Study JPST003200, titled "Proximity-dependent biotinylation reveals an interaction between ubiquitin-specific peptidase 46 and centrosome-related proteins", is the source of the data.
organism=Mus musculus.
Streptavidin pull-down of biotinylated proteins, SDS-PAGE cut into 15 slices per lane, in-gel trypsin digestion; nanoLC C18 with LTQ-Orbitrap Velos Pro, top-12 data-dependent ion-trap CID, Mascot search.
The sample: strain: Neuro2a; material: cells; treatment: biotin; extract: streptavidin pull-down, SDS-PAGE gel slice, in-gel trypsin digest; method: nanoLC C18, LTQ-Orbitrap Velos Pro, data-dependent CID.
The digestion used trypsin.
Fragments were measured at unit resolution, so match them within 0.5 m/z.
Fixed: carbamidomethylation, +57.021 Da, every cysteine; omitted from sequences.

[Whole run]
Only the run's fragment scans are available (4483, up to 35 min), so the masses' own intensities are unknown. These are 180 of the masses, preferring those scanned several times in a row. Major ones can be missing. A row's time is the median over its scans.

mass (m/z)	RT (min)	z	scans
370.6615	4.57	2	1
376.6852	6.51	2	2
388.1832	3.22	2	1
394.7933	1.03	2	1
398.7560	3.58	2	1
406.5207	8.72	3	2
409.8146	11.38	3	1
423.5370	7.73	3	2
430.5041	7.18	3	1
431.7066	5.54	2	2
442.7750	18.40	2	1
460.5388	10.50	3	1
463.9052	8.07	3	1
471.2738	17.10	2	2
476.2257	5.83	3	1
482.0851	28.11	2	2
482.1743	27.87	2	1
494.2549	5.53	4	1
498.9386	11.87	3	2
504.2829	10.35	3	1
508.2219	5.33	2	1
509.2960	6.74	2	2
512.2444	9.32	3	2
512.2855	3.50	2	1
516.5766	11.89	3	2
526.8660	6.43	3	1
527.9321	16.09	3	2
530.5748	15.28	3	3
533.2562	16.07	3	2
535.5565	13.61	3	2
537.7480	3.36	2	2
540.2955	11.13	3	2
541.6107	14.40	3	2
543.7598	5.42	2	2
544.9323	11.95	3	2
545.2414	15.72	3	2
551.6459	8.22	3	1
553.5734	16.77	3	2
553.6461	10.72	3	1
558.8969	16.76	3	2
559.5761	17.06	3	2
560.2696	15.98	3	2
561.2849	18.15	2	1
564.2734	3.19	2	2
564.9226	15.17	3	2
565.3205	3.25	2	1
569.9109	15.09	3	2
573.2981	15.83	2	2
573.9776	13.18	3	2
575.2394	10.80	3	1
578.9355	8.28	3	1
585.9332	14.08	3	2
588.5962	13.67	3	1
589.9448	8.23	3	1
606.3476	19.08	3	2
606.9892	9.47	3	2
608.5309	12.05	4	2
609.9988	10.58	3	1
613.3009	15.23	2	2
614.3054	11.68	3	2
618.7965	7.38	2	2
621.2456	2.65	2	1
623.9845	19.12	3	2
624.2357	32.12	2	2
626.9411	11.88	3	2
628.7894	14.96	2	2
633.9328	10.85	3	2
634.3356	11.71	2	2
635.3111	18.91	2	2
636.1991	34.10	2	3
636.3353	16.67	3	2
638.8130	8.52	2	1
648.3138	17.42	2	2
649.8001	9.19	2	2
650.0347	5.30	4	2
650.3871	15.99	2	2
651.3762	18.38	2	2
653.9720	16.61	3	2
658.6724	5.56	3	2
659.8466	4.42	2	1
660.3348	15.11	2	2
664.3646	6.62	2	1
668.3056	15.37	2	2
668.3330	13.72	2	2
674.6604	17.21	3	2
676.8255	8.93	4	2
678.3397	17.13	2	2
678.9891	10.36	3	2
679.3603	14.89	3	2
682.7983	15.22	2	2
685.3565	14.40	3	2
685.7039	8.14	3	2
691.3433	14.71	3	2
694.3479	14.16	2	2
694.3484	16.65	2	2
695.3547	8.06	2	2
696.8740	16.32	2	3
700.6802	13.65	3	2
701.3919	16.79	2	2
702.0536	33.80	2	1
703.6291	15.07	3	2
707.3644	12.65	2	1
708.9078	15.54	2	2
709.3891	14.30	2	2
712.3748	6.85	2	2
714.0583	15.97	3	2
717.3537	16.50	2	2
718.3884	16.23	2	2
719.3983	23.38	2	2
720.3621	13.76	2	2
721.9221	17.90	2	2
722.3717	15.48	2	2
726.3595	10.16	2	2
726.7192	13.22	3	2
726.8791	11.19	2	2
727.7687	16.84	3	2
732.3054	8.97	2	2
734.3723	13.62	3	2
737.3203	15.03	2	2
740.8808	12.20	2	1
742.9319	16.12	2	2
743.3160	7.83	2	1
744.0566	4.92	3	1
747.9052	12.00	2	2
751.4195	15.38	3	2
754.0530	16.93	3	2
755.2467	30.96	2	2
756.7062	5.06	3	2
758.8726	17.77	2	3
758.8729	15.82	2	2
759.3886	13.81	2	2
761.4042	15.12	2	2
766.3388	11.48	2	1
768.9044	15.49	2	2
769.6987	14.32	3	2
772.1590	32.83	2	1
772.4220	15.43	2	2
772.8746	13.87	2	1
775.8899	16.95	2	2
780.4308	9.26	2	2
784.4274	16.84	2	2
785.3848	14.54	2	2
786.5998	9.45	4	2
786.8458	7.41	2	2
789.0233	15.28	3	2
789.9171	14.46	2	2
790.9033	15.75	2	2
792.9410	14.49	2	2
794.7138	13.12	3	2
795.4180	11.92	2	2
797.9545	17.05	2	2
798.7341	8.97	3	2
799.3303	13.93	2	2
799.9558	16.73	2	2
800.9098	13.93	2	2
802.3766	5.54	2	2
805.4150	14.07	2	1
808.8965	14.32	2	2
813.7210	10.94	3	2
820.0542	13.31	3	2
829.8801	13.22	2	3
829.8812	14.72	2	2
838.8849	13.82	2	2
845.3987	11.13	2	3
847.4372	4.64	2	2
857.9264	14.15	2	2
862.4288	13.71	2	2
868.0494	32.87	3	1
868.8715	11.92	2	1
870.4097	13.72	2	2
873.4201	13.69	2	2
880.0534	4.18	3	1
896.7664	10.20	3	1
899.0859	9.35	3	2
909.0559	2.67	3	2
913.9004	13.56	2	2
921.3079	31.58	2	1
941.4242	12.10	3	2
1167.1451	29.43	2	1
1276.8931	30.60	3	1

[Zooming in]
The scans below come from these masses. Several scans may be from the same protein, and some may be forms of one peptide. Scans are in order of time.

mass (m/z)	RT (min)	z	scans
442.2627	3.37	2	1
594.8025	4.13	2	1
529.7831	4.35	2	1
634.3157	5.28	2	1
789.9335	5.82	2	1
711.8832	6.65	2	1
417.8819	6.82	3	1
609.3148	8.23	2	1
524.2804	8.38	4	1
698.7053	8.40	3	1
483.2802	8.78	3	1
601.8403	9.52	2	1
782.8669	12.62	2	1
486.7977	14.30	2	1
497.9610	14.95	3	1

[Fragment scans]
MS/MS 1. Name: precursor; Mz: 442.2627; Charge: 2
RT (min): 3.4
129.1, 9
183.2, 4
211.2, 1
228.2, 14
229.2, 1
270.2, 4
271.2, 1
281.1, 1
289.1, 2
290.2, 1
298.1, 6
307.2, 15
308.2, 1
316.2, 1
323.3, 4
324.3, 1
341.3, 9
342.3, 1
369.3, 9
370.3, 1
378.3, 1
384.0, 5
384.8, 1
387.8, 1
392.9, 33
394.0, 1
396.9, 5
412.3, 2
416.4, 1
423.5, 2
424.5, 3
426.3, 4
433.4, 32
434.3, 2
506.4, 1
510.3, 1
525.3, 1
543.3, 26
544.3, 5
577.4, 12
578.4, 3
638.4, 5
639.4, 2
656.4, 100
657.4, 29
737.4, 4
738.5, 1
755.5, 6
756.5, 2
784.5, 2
Fragment matches: 129.1 = y1-H2O | 228.2 = b2 | 289.1 = y2-H2O | 307.2 = y2 | 323.3 = b3-H2O | 341.3 = b3 | 369.3 = b6^2+ | 392.9 = y6^2+ | 426.3 = y3-H2O | 433.4 = precursor-H2O^2+ | 543.3 = y4 | 544.3 = y4 isotope | 577.4 = b5 | 578.4 = b5 isotope | 638.4 = y5-H2O | 656.4 = y5 | 657.4 = y5 isotope | 737.4 = b6 | 738.5 = b6 isotope | 784.5 = y6
Best match: VKLVHCK, 95%

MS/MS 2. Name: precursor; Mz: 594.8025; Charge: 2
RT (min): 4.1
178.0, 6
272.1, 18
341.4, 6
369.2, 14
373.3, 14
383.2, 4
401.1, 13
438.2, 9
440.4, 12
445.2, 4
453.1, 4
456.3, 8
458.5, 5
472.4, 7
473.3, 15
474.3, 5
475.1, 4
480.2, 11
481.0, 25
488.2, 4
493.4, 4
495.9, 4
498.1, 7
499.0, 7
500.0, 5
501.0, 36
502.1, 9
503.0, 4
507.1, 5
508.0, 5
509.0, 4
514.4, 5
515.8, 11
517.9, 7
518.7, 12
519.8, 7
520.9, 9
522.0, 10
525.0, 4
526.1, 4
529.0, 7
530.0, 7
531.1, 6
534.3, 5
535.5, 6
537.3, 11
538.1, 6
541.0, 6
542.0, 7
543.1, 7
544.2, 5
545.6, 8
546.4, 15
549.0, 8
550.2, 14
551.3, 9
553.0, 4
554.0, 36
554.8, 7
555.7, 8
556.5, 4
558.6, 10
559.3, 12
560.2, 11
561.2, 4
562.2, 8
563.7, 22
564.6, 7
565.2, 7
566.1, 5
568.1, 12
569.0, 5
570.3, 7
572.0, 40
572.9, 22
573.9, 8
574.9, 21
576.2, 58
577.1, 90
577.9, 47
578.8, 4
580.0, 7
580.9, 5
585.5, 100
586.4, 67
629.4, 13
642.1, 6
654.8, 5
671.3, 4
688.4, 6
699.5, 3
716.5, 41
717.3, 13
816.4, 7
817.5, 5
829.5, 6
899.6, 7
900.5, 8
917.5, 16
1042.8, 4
Fragment matches: 272.1 = y2 | 373.3 = y3 | 456.3 = b5-NH3 | 473.3 = b5 | 474.3 = b5 isotope | 515.8 = y9^2+ | 585.5 = precursor-H2O^2+ | 629.4 = y5 | 671.3 = b7-NH3 | 688.4 = b7 | 716.5 = y6 | 717.3 = y6 isotope | 816.4 = b8 | 829.5 = y7 | 900.5 = b9-NH3 | 917.5 = b9
Best match: GTSNLSQQTPR, 99%

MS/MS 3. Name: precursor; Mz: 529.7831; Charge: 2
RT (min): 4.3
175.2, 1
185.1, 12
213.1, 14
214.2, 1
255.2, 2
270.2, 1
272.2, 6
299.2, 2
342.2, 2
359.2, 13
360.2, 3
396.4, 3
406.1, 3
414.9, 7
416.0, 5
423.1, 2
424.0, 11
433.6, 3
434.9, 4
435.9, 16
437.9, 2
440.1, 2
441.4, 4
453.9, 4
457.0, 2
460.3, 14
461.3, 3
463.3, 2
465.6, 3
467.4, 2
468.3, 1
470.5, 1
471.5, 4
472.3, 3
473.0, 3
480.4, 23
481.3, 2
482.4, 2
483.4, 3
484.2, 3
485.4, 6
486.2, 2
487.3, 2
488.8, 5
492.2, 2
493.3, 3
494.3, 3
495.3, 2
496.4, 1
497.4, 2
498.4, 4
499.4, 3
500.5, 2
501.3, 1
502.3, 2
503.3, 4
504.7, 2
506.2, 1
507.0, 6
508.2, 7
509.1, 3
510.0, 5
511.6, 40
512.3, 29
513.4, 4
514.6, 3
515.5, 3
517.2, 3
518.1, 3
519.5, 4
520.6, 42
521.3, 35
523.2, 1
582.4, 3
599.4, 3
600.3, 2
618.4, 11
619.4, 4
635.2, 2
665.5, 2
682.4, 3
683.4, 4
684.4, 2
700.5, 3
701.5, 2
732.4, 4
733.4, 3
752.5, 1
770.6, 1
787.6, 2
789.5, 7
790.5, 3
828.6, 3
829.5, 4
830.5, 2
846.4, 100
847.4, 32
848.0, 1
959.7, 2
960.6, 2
Fragment matches: 185.1 = a2 | 213.1 = b2 | 272.2 = y2 | 359.2 = y3 | 360.2 = y3 isotope | 424.0 = y9^2+ | 441.4 = b5 | 460.3 = y4 | 461.3 = y4 isotope | 480.4 = y10^2+ | 520.6 = precursor-H2O^2+ | 582.4 = b7-NH3 | 599.4 = b7 | 618.4 = y6 | 619.4 = y6 isotope | 682.4 = b8-H2O | 683.4 = b8-NH3 | 684.4 = b8-NH3 isotope | 700.5 = b8 | 732.4 = y7 | 789.5 = y8 | 790.5 = y8 isotope | 829.5 = y9-NH3 | 830.5 = y9-NH3 isotope | 846.4 = y9 | 847.4 = y9 isotope
Best match: VLGGNSATSPR, 99%

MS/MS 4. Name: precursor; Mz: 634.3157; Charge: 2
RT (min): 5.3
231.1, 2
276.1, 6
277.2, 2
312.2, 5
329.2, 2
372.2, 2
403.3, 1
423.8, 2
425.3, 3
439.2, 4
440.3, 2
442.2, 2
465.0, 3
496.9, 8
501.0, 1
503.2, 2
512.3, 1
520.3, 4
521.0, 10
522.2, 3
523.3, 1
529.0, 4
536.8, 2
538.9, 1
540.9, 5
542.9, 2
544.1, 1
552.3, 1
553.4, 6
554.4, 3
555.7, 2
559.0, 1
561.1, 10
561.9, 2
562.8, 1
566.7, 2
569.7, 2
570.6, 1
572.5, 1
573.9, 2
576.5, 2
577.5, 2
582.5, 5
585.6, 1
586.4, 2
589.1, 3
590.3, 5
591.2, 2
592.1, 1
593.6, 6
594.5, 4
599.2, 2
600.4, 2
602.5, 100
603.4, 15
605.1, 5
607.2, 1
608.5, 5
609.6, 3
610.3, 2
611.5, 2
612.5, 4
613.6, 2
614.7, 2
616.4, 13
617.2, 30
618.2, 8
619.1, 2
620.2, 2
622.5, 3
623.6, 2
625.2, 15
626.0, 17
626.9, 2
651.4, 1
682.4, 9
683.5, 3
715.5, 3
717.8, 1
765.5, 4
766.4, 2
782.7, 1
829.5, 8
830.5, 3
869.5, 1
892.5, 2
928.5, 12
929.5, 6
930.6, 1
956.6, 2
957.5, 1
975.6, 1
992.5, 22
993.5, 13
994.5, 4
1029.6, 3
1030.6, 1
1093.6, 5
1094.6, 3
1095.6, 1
Fragment matches: 276.1 = b2 | 312.2 = y2 | 425.3 = y3 | 439.2 = b3 | 496.9 = y7^2+ | 553.4 = y4 | 554.4 = y4 isotope | 561.1 = y8^2+ | 625.2 = precursor-H2O^2+ | 682.4 = y5 | 683.5 = y5 isotope | 715.5 = b5 | 829.5 = y6 | 830.5 = y6 isotope | 928.5 = a7 | 956.6 = b7 | 957.5 = b7 isotope | 992.5 = y7 | 993.5 = y7 isotope | 1093.6 = b8 | 1094.6 = b8 isotope
Best match: FKYM[+15.9949]EQLHR, 99%

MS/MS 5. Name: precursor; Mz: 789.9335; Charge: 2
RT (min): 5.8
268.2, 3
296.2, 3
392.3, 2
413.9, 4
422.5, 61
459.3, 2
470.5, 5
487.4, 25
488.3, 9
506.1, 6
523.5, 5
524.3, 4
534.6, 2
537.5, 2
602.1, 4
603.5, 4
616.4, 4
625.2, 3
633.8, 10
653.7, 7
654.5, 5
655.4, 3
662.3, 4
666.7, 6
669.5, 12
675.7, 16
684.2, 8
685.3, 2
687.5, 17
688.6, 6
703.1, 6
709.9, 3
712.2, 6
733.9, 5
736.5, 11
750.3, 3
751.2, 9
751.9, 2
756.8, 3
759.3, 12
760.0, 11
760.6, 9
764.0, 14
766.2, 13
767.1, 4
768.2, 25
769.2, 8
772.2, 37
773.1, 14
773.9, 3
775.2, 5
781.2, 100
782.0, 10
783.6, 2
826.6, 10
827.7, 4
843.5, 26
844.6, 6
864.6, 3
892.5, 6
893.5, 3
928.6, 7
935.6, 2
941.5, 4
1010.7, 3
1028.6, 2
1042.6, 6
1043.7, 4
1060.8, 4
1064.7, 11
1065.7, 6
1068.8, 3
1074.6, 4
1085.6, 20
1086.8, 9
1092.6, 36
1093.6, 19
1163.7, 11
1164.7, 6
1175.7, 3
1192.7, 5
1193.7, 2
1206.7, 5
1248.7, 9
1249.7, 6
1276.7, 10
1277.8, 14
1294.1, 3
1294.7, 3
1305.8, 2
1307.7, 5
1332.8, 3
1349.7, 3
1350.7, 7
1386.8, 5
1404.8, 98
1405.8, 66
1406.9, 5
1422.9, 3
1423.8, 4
Fragment matches: 296.2 = b3-H2O | 422.5 = y7^2+ | 459.3 = b4-H2O | 487.4 = y4 | 488.3 = y4 isotope | 534.6 = b5 | 603.5 = b6-H2O | 616.4 = y5 | 633.8 = y11^2+ | 669.5 = y6-H2O | 684.2 = y12^2+ | 687.5 = y6 | 688.6 = y6 isotope | 736.5 = b7 | 781.2 = precursor-H2O^2+ | 826.6 = y7-NH3 | 827.7 = y7-NH3 isotope | 843.5 = y7 | 844.6 = y7 isotope | 892.5 = b8 | 893.5 = b8 isotope | 1028.6 = y9-NH3 | 1064.7 = a10 | 1074.6 = b10-H2O | 1085.6 = y10-NH3 | 1086.8 = y10-NH3 isotope | 1092.6 = b10 | 1093.6 = b10 isotope | 1163.7 = b11 | 1164.7 = b11 isotope | 1248.7 = y11-NH3 or a12 | 1276.7 = b12 | 1386.8 = b13-H2O | 1404.8 = b13 | 1405.8 = b13 isotope
Best match: LVTYGSDRAEALKR, 99%

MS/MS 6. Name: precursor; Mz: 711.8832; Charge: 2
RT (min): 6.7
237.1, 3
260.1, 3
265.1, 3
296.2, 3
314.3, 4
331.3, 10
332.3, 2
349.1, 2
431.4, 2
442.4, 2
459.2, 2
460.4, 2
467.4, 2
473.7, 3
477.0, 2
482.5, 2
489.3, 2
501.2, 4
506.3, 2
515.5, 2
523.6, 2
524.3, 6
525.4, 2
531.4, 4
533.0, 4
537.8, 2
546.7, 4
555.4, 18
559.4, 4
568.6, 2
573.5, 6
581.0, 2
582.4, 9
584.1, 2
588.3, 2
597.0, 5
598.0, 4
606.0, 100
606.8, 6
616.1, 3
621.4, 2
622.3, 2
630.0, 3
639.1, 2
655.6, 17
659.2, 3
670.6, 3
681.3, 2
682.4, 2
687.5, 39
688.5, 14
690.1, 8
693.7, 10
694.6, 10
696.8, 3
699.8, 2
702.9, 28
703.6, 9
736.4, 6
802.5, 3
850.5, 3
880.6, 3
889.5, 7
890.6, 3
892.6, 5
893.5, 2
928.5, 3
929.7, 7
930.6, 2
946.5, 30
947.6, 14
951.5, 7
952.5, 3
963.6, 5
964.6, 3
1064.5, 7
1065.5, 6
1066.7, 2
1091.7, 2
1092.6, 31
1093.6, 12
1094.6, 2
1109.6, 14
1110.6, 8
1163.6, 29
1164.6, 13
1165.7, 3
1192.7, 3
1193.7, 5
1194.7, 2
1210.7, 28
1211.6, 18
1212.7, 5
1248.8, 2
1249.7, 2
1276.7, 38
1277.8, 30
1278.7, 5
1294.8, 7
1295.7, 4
Compared with scan 5, the neutral mass is about 156.10 Da lighter. Recurring here: that scan's b7, b8, b10, b11 and b12. Shifted by that mass, divided by the ion's charge: scan 5's y4 to 331.3 (y3 here), y5 to 460.4 (y4 here), y6 to 531.4 (y5 here), y7 to 687.5 (y6 here), y11^2+ to 555.4 (y10^2+ here).
Fragment matches: 260.1 = y2 | 296.2 = b3-H2O | 331.3 = y3 | 460.4 = y4 | 531.4 = y5 | 555.4 = y10^2+ | 582.4 = b11^2+ | 606.0 = y11^2+ | 621.4 = b6 | 655.6 = y12^2+ | 687.5 = y6 | 688.5 = y6 isotope | 702.9 = precursor-H2O^2+ | 736.4 = b7 | 802.5 = y7 | 889.5 = y8 | 890.6 = y8 isotope | 892.6 = b8 | 893.5 = b8 isotope | 928.5 = y9-H2O | 946.5 = y9 | 947.6 = y9 isotope | 963.6 = b9 | 964.6 = b9 isotope | 1092.6 = b10 | 1093.6 = b10 isotope | 1109.6 = y10 | 1110.6 = y10 isotope | 1163.6 = b11 | 1164.6 = b11 isotope | 1192.7 = y11-H2O | 1193.7 = y11-NH3 | 1194.7 = y11-NH3 isotope | 1210.7 = y11 | 1211.6 = y11 isotope | 1276.7 = b12 | 1277.8 = b12 isotope
Best match: LVTYGSDRAEALK, 99%

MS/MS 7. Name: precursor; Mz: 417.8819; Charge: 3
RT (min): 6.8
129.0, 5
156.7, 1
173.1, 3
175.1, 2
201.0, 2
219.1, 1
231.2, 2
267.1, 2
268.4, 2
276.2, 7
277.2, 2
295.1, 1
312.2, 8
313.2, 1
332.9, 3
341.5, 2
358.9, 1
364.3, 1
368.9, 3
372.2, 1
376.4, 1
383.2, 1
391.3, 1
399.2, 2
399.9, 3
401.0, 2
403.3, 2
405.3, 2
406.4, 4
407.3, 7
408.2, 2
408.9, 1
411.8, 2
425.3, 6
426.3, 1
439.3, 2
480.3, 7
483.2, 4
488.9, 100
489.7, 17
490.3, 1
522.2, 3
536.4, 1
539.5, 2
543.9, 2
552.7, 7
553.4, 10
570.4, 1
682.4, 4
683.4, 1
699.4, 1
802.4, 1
Against scan 4, this peptide measures about 15.99 Da lighter. The peaks in common include scan 4's b2, y2, y3, y4 and y5. Moved by the same mass, divided by the ion's charge: that scan's y7^2+ to 488.9.
Fragment matches: 175.1 = y1 | 276.2 = b2 | 312.2 = y2 | 425.3 = y3 | 426.3 = y3 isotope | 488.9 = y7^2+ | 539.5 = b8^2+ | 553.4 = y4 | 682.4 = y5 | 683.4 = y5 isotope
Best match: FKYMEQLHR, 99%

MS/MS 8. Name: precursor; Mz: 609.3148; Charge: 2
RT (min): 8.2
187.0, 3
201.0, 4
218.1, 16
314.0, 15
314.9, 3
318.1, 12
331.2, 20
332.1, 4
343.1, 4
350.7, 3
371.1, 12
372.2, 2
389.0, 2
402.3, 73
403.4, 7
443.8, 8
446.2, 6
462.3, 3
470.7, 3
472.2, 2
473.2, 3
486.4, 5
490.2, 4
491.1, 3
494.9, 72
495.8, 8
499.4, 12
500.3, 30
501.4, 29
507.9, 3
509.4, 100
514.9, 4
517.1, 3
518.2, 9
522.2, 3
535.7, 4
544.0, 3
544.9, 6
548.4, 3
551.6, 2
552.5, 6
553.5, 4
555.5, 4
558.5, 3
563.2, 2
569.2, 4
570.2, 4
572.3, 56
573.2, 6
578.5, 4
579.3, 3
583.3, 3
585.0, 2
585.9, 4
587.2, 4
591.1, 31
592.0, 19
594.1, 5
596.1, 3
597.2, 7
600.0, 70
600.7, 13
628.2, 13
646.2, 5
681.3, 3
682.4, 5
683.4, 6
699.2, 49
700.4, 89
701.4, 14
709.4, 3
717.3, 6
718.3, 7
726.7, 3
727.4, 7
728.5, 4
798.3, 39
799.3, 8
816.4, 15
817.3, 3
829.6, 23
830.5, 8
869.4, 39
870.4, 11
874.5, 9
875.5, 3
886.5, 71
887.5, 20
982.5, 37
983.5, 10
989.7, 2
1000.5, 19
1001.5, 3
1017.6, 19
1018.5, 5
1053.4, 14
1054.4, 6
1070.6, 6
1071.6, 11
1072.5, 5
Fragment matches: 218.1 = y2 | 314.0 = b3-H2O | 331.2 = y3 | 371.1 = b4-H2O | 389.0 = b4 | 402.3 = y4 | 403.4 = y4 isotope | 443.8 = y9^2+ | 490.2 = a5 | 500.3 = b5-H2O | 509.4 = y10^2+ | 518.2 = b5 | 572.3 = y6 | 573.2 = y6 isotope | 600.0 = precursor-H2O^2+ | 628.2 = b6-H2O | 646.2 = b6 | 683.4 = y7-NH3 | 699.2 = b7-H2O | 700.4 = y7 | 701.4 = y7 isotope | 717.3 = b7 | 798.3 = b8-H2O | 816.4 = b8 | 817.3 = b8 isotope | 829.6 = y8 | 830.5 = y8 isotope | 869.4 = b9-H2O or y9-NH3 | 886.5 = y9 | 982.5 = b10-H2O | 1000.5 = b10 | 1001.5 = b10 isotope | 1017.6 = y10 | 1018.5 = y10 isotope | 1053.4 = b11-H2O | 1070.6 = y11-H2O | 1071.6 = b11 or y11-NH3
Best match: Q[+0.9840]AMGEQAVALAK, 99%

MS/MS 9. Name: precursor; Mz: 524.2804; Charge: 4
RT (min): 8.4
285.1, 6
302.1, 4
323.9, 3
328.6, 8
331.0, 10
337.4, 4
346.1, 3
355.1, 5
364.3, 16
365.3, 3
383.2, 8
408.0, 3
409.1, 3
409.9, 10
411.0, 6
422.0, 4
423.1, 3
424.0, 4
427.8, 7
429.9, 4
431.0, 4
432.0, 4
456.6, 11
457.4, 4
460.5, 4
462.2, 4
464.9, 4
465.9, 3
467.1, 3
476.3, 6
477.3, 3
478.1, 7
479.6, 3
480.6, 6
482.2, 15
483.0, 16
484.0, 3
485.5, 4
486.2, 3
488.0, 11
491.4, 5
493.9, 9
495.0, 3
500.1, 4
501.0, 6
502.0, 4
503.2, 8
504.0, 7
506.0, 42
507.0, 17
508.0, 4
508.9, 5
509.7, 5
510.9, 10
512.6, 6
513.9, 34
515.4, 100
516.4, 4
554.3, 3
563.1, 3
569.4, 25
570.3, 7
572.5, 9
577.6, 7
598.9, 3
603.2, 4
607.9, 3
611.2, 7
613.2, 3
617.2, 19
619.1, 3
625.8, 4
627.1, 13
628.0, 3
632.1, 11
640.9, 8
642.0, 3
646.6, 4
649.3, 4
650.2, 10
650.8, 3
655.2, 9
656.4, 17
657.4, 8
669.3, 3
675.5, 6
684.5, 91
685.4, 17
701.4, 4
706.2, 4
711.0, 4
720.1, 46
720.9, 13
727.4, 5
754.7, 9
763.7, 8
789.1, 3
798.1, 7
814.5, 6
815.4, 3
Fragment matches: 302.1 = b3 | 364.3 = y7^2+ | 383.2 = y3 | 482.2 = y4 | 510.9 = b10-H2O^2+ | 569.4 = y5 | 570.3 = y5 isotope | 572.5 = y11^2+ | 617.2 = b18^3+ | 627.1 = b12^2+ | 640.9 = y12^2+ | 650.2 = b19^3+ | 655.2 = y19^3+ | 656.4 = y6 | 657.4 = y6 isotope | 684.5 = b13^2+ | 701.4 = b7 | 720.1 = b14^2+ | 727.4 = y7 | 763.7 = b15^2+ | 814.5 = b8 | 815.4 = b8 isotope
Best match: MGIKTVAIHSDVDASSVHVK, 99%

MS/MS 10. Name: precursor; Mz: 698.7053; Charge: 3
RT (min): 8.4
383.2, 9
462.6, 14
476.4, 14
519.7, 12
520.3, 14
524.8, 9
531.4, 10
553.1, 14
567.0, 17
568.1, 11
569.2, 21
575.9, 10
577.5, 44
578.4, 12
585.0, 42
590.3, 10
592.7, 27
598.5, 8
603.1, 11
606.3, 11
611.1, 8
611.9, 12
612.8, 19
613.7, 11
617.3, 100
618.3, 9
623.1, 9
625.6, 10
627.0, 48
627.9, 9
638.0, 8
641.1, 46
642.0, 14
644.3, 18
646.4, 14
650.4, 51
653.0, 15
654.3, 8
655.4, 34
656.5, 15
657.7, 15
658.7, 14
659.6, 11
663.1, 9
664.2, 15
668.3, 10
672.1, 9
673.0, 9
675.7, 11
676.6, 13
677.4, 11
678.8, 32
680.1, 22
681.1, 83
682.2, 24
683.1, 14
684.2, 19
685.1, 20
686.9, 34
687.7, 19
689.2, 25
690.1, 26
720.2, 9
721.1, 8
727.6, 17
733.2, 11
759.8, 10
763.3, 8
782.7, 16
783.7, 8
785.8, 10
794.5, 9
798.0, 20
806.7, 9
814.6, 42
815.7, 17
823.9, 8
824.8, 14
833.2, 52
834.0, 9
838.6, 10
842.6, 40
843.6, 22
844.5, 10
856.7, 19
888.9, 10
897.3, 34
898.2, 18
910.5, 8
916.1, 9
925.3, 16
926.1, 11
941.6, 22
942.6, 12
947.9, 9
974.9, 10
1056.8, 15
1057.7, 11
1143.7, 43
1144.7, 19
The same neutral mass as scan 9, at another charge and at about the same time. The peaks in common include that scan's b14^2+, b15^2+, b18^3+, b19^3+, y3, y7, y12^2+ and y19^3+.
Fragment matches: 383.2 = y3 | 531.4 = b5 | 577.5 = b11^2+ | 611.1 = b18-H2O^3+ | 617.3 = b18^3+ | 627.0 = b12^2+ | 641.1 = y12^2+ | 650.4 = b19^3+ | 655.4 = y19^3+ | 720.2 = b14^2+ | 727.6 = y7 | 733.2 = y14^2+ | 763.3 = b15^2+ | 782.7 = y15^2+ | 814.6 = b8 | 815.7 = b8 isotope | 833.2 = y16^2+ | 842.6 = y8 | 843.6 = y8 isotope | 856.7 = b17^2+ | 897.3 = y17^2+ | 925.3 = b18^2+ | 941.6 = y9 | 942.6 = y9 isotope | 1143.7 = y11 | 1144.7 = y11 isotope
Best match: MGIKTVAIHSDVDASSVHVK, 99%

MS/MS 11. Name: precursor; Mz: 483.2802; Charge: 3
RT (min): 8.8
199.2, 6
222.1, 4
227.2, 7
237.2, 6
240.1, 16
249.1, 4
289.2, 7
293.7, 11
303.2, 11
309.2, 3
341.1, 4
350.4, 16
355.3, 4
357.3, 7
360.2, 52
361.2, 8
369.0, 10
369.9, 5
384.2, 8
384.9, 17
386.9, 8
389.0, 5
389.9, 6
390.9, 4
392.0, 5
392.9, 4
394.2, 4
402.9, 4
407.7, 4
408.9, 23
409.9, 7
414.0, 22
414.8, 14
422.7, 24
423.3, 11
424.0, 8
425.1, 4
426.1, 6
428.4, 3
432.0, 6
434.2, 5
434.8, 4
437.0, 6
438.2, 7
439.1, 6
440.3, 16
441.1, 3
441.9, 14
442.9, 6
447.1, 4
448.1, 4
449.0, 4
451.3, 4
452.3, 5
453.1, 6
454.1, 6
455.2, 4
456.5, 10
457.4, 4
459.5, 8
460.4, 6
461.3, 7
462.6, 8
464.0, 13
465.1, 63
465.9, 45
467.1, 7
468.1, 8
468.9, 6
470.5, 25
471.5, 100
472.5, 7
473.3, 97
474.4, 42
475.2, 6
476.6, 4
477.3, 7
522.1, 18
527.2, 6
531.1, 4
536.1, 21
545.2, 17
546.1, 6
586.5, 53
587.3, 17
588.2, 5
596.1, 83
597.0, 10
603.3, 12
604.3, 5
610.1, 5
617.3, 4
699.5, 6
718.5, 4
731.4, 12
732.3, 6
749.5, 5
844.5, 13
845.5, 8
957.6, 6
Fragment matches: 240.1 = b2-H2O | 289.2 = y2 | 293.7 = y5^2+ | 350.4 = y6^2+ | 360.2 = y3 | 361.2 = y3 isotope | 471.5 = y8^2+ | 473.3 = y4 | 474.4 = y4 isotope | 536.1 = b9-H2O^2+ | 545.2 = b9^2+ or y9^2+ | 586.5 = y5 | 587.3 = y5 isotope | 596.1 = y10^2+ | 603.3 = b5-H2O | 699.5 = y6 | 731.4 = b6-H2O | 732.3 = b6-H2O isotope | 749.5 = b6 | 844.5 = b7-H2O | 845.5 = b7-H2O isotope
Best match: EKTFDKILIANR, 99%

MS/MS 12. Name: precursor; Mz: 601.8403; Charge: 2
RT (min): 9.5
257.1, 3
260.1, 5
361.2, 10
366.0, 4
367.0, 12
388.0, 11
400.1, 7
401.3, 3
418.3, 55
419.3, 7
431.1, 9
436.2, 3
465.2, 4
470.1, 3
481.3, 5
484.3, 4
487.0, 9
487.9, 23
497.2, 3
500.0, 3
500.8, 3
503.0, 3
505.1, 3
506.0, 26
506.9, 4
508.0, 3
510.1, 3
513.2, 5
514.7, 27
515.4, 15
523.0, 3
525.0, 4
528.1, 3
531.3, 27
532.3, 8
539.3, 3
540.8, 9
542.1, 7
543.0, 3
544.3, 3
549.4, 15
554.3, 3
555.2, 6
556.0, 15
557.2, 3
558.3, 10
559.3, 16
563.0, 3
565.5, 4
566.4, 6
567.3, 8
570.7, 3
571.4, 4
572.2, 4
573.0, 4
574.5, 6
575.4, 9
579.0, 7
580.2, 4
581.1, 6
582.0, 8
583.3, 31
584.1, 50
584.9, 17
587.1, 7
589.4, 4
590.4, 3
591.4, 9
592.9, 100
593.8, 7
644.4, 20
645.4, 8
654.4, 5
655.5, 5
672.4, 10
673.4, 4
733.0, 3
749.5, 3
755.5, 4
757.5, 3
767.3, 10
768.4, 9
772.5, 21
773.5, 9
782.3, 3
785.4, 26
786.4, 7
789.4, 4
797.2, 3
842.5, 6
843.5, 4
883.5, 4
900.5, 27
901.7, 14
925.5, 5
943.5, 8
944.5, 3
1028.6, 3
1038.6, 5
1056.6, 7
Fragment matches: 260.1 = y2 | 361.2 = y3 | 418.3 = y4 | 419.3 = y4 isotope | 431.1 = b4 | 531.3 = y5 | 532.3 = y5 isotope | 549.4 = y10-H2O^2+ | 558.3 = y10^2+ | 559.3 = b5 | 592.9 = precursor-H2O^2+ | 644.4 = y6 | 645.4 = y6 isotope | 654.4 = b6-H2O | 672.4 = b6 | 673.4 = b6 isotope | 767.3 = b7-H2O | 772.5 = y7 | 773.5 = y7 isotope | 785.4 = b7 | 786.4 = b7 isotope | 842.5 = b8 | 843.5 = b8 isotope | 883.5 = y8-NH3 | 900.5 = y8 | 901.7 = y8 isotope | 925.5 = b9-H2O | 943.5 = b9 | 944.5 = b9 isotope | 1028.6 = y9 | 1038.6 = b10-H2O | 1056.6 = b10
Best match: SSQQQLLGTLK, 99%

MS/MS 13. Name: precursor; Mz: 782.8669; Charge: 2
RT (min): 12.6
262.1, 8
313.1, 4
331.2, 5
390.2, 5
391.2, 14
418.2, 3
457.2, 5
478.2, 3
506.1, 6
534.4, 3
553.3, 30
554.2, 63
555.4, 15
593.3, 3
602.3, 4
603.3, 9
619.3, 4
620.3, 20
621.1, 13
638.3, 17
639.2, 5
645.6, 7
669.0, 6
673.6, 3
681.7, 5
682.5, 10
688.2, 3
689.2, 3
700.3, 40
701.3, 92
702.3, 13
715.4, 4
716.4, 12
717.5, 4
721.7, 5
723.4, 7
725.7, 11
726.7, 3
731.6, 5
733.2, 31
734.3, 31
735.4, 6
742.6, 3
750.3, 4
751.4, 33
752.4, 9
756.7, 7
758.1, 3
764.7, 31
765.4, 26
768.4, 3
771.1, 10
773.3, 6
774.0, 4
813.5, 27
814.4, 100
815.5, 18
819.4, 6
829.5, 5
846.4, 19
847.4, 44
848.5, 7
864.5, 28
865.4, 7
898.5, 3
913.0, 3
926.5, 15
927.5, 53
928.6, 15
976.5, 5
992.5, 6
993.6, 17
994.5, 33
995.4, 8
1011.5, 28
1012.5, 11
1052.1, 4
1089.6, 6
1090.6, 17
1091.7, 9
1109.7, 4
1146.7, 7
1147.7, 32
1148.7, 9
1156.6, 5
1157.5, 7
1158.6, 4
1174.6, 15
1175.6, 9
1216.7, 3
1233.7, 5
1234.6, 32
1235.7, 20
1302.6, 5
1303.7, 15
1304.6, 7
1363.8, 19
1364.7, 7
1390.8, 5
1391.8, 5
Fragment matches: 262.1 = y2 | 313.1 = b3-H2O | 331.2 = b3 | 390.2 = a4 | 391.2 = y3 | 418.2 = b4 | 457.2 = b5-H2O | 554.2 = y4 | 555.4 = y4 isotope | 620.3 = b6-H2O | 638.3 = b6 | 639.2 = b6 isotope | 682.5 = y11^2+ | 701.3 = y5 | 702.3 = y5 isotope | 723.4 = a7 | 751.4 = b7 | 752.4 = b7 isotope | 814.4 = y6 | 815.5 = y6 isotope | 846.4 = b8-H2O | 847.4 = b8-NH3 | 848.5 = b8-NH3 isotope | 864.5 = b8 | 865.4 = b8 isotope | 927.5 = y7 | 928.6 = y7 isotope | 993.6 = b9-H2O | 994.5 = b9-NH3 | 995.4 = b9-NH3 isotope | 1011.5 = b9 | 1012.5 = b9 isotope | 1090.6 = y8 | 1091.7 = y8 isotope | 1147.7 = y9 | 1148.7 = y9 isotope | 1156.6 = b10-H2O | 1157.5 = b10-NH3 | 1158.6 = b10-NH3 isotope | 1174.6 = b10 | 1175.6 = b10 isotope | 1216.7 = y10-H2O | 1234.6 = y10 | 1235.7 = y10 isotope | 1303.7 = b11 | 1304.6 = b11 isotope | 1363.8 = y11 | 1364.7 = y11 isotope
Best match: NSESGYILFYQ[+0.9840]SR, 95%

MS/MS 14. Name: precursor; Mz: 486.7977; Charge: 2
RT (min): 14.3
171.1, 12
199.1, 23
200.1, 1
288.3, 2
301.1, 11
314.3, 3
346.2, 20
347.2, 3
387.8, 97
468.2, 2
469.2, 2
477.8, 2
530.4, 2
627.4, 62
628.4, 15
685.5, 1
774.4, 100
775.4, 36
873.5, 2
Fragment matches: 171.1 = a2 | 199.1 = b2 | 288.3 = y2 | 314.3 = y5^2+ | 346.2 = b3 | 387.8 = y6^2+ | 627.4 = y5 | 628.4 = y5 isotope | 774.4 = y6 | 775.4 = y6 isotope | 873.5 = y7
Best match: VVFPLELR, 99%

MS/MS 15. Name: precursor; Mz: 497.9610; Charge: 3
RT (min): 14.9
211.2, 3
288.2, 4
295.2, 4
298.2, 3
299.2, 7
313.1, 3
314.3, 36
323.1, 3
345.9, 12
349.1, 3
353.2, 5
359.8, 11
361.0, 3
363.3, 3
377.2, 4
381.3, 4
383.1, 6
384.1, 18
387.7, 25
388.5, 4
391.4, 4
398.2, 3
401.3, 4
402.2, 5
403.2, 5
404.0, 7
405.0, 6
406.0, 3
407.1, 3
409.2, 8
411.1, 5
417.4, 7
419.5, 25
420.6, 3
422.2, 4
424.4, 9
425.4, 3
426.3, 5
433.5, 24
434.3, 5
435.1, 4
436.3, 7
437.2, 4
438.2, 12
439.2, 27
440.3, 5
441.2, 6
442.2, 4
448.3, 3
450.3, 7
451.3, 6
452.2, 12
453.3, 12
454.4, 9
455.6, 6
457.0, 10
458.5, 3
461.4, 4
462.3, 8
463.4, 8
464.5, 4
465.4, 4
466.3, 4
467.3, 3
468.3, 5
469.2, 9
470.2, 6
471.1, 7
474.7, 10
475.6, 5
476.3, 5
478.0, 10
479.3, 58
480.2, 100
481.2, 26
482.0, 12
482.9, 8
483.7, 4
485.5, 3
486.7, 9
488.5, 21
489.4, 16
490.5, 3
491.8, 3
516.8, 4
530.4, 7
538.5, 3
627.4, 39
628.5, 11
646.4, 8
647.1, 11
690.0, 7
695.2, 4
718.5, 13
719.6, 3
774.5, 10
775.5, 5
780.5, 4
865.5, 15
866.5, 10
Relative to scan 14, the neutral mass is about 519.28 Da heavier. Recurring here: scan 14's y2, y5, y5^2+, y6 and y6^2+. Moved by the same mass: that scan's b2 to 718.5 (b6 here), b3 to 865.5 (b7 here).
Fragment matches: 288.2 = y2 | 314.3 = y5^2+ | 359.8 = b6^2+ | 387.7 = y6^2+ | 417.4 = y3 | 424.4 = b7-H2O^2+ | 433.5 = b7^2+ | 530.4 = y4 | 627.4 = y5 | 628.5 = y5 isotope | 646.4 = y10^2+ | 718.5 = b6 | 719.6 = b6 isotope | 774.5 = y6 | 775.5 = y6 isotope | 865.5 = b7 | 866.5 = b7 isotope
Best match: LSYRVVFPLELR, 99%

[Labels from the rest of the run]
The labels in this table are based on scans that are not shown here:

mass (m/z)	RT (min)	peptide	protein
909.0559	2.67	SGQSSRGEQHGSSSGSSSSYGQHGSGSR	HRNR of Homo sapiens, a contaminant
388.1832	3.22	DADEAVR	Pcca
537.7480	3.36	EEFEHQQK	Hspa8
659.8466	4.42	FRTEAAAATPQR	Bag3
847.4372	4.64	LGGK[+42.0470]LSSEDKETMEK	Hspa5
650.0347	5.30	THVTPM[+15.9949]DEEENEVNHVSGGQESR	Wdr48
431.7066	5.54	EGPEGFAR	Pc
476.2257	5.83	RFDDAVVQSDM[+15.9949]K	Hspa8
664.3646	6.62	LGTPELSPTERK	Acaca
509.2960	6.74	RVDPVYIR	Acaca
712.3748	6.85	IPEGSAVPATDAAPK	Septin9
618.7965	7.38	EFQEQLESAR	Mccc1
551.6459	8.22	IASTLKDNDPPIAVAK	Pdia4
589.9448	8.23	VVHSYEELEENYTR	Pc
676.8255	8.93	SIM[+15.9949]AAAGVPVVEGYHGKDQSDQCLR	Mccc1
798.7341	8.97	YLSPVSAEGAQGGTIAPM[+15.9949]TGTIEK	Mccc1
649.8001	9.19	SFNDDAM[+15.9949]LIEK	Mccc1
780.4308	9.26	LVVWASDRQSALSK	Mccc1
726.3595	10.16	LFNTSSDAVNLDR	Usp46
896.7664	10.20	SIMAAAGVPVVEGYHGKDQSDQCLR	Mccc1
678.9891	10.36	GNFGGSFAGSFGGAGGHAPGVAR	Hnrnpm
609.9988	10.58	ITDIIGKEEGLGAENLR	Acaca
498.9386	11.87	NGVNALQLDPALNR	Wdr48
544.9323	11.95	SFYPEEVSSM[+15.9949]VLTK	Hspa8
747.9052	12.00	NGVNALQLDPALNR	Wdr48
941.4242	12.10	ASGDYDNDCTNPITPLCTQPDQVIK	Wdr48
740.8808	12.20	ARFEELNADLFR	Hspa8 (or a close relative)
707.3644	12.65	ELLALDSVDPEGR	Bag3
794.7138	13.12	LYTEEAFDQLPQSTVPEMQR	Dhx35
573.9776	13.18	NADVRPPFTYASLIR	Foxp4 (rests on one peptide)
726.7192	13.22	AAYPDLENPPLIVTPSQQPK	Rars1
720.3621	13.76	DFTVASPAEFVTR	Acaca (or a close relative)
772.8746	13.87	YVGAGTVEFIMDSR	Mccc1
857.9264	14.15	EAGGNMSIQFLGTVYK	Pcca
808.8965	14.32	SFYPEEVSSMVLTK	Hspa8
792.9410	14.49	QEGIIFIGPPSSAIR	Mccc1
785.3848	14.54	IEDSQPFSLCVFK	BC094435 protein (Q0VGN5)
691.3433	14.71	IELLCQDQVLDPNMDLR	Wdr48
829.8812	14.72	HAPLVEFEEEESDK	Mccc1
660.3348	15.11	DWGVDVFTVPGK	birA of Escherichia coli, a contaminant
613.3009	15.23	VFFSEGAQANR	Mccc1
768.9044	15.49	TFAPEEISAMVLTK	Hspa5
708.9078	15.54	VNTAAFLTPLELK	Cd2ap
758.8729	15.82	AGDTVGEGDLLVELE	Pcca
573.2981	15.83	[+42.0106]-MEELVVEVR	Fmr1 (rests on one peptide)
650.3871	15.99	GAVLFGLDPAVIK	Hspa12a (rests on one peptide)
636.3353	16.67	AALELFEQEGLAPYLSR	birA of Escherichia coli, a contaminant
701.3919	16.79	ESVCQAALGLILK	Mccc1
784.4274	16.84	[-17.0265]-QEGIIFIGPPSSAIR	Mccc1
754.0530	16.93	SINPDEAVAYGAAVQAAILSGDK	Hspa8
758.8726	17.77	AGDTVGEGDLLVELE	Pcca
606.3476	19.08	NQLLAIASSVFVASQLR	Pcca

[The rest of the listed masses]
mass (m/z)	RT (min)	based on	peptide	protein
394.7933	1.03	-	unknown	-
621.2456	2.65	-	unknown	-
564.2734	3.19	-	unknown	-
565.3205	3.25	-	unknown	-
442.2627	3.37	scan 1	VKLVHCK	Pcca
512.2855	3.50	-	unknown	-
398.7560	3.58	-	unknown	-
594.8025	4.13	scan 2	GTSNLSQQTPR	Tab2
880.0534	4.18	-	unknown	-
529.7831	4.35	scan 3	VLGGNSATSPR	Tab2
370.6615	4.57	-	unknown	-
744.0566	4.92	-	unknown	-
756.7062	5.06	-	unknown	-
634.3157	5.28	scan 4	FKYM[+15.9949]EQLHR	Usp46
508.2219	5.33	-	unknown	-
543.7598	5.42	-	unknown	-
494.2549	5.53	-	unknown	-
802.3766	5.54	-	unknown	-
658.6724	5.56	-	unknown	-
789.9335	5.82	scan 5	LVTYGSDRAEALKR	Pcca
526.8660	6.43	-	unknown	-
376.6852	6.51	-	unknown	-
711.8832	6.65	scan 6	LVTYGSDRAEALK	Pcca
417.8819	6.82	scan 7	FKYMEQLHR	Usp46
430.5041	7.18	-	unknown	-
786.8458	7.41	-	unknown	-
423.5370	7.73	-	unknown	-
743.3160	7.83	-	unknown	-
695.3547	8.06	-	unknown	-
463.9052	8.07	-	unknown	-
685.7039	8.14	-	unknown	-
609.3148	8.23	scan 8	Q[+0.9840]AMGEQAVALAK	Pcca
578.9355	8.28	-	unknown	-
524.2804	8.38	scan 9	MGIKTVAIHSDVDASSVHVK	Pcca
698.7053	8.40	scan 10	MGIKTVAIHSDVDASSVHVK	Pcca
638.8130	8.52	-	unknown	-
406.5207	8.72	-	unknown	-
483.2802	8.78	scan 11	EKTFDKILIANR	Pcca
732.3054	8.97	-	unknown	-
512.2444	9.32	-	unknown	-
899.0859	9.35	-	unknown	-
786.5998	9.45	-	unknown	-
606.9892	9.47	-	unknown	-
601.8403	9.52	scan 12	SSQQQLLGTLK	Pcca
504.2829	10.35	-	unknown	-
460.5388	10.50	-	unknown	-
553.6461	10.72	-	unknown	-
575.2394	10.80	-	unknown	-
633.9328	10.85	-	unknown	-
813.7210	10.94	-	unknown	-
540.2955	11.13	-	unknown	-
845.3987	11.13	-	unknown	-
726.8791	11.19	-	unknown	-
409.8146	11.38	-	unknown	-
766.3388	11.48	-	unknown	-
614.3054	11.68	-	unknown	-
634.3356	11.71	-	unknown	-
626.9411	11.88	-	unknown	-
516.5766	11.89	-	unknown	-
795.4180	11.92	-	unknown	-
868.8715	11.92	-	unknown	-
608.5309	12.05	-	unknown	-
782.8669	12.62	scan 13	NSESGYILFYQ[+0.9840]SR	Usp46 (or a close relative)
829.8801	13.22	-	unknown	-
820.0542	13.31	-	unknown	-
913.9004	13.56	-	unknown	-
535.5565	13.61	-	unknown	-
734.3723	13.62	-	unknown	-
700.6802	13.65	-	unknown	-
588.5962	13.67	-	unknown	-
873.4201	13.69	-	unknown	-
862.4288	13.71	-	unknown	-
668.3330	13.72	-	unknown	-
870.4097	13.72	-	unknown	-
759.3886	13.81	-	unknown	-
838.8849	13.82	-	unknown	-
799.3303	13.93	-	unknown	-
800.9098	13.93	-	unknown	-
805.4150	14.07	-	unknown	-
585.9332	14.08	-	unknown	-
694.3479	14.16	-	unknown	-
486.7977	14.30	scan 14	VVFPLELR	Usp46 (or a close relative)
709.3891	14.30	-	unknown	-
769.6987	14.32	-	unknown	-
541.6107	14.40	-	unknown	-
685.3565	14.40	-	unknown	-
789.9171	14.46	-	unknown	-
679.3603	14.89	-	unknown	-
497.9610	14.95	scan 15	LSYRVVFPLELR	Usp46 (or a close relative)
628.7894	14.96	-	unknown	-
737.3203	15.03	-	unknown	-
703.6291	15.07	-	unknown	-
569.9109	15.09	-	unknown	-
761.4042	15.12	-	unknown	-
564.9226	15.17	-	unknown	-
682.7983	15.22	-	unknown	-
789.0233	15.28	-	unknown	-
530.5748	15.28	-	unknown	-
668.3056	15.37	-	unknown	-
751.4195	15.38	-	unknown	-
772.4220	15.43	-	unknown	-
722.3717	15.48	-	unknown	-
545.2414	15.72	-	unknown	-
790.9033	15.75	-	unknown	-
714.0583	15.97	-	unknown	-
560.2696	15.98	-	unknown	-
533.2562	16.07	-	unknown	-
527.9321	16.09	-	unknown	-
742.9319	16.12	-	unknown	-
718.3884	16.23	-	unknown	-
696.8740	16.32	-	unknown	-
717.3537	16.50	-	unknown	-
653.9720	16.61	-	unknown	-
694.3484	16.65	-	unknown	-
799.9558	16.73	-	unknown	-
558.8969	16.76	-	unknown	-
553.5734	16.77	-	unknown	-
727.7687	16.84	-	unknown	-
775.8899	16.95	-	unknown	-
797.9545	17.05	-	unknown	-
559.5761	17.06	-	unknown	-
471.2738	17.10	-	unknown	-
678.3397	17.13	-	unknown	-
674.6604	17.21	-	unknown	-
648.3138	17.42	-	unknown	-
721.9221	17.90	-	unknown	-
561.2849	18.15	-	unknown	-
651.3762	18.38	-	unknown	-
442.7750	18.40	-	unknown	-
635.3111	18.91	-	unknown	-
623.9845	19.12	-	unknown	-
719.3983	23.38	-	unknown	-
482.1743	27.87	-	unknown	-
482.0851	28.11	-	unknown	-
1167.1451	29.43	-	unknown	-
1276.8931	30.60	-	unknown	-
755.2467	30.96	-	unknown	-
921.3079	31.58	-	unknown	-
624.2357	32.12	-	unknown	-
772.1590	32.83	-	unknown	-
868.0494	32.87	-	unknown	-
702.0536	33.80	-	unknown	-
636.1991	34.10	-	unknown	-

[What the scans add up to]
- Scans 1, 5, 6, 8, 9, 10, 11 and 12: 7 peptides of Propionyl-CoA carboxylase alpha chain, mitochondrial (Pcca, Q91ZA3). These scans cover residues 21-31, 56-67, 81-100, 310-321, 448-461 and 703-709 of its 724 residues.
- Scans 2 and 3: 2 peptides of TGF-beta-activated kinase 1 and MAP3K7-binding protein 2 (Tab2, Q99K90). These scans cover residues 163-173 and 442-452 of its 693 residues.
- Scans 4, 7, 13, 14 and 15: 4 peptides of Ubiquitin carboxyl-terminal hydrolase 46 (Usp46, P62069). These scans cover residues 258-266, 270-281 and 353-365 of its 366 residues. 3 of the peptides could also come from a close relative.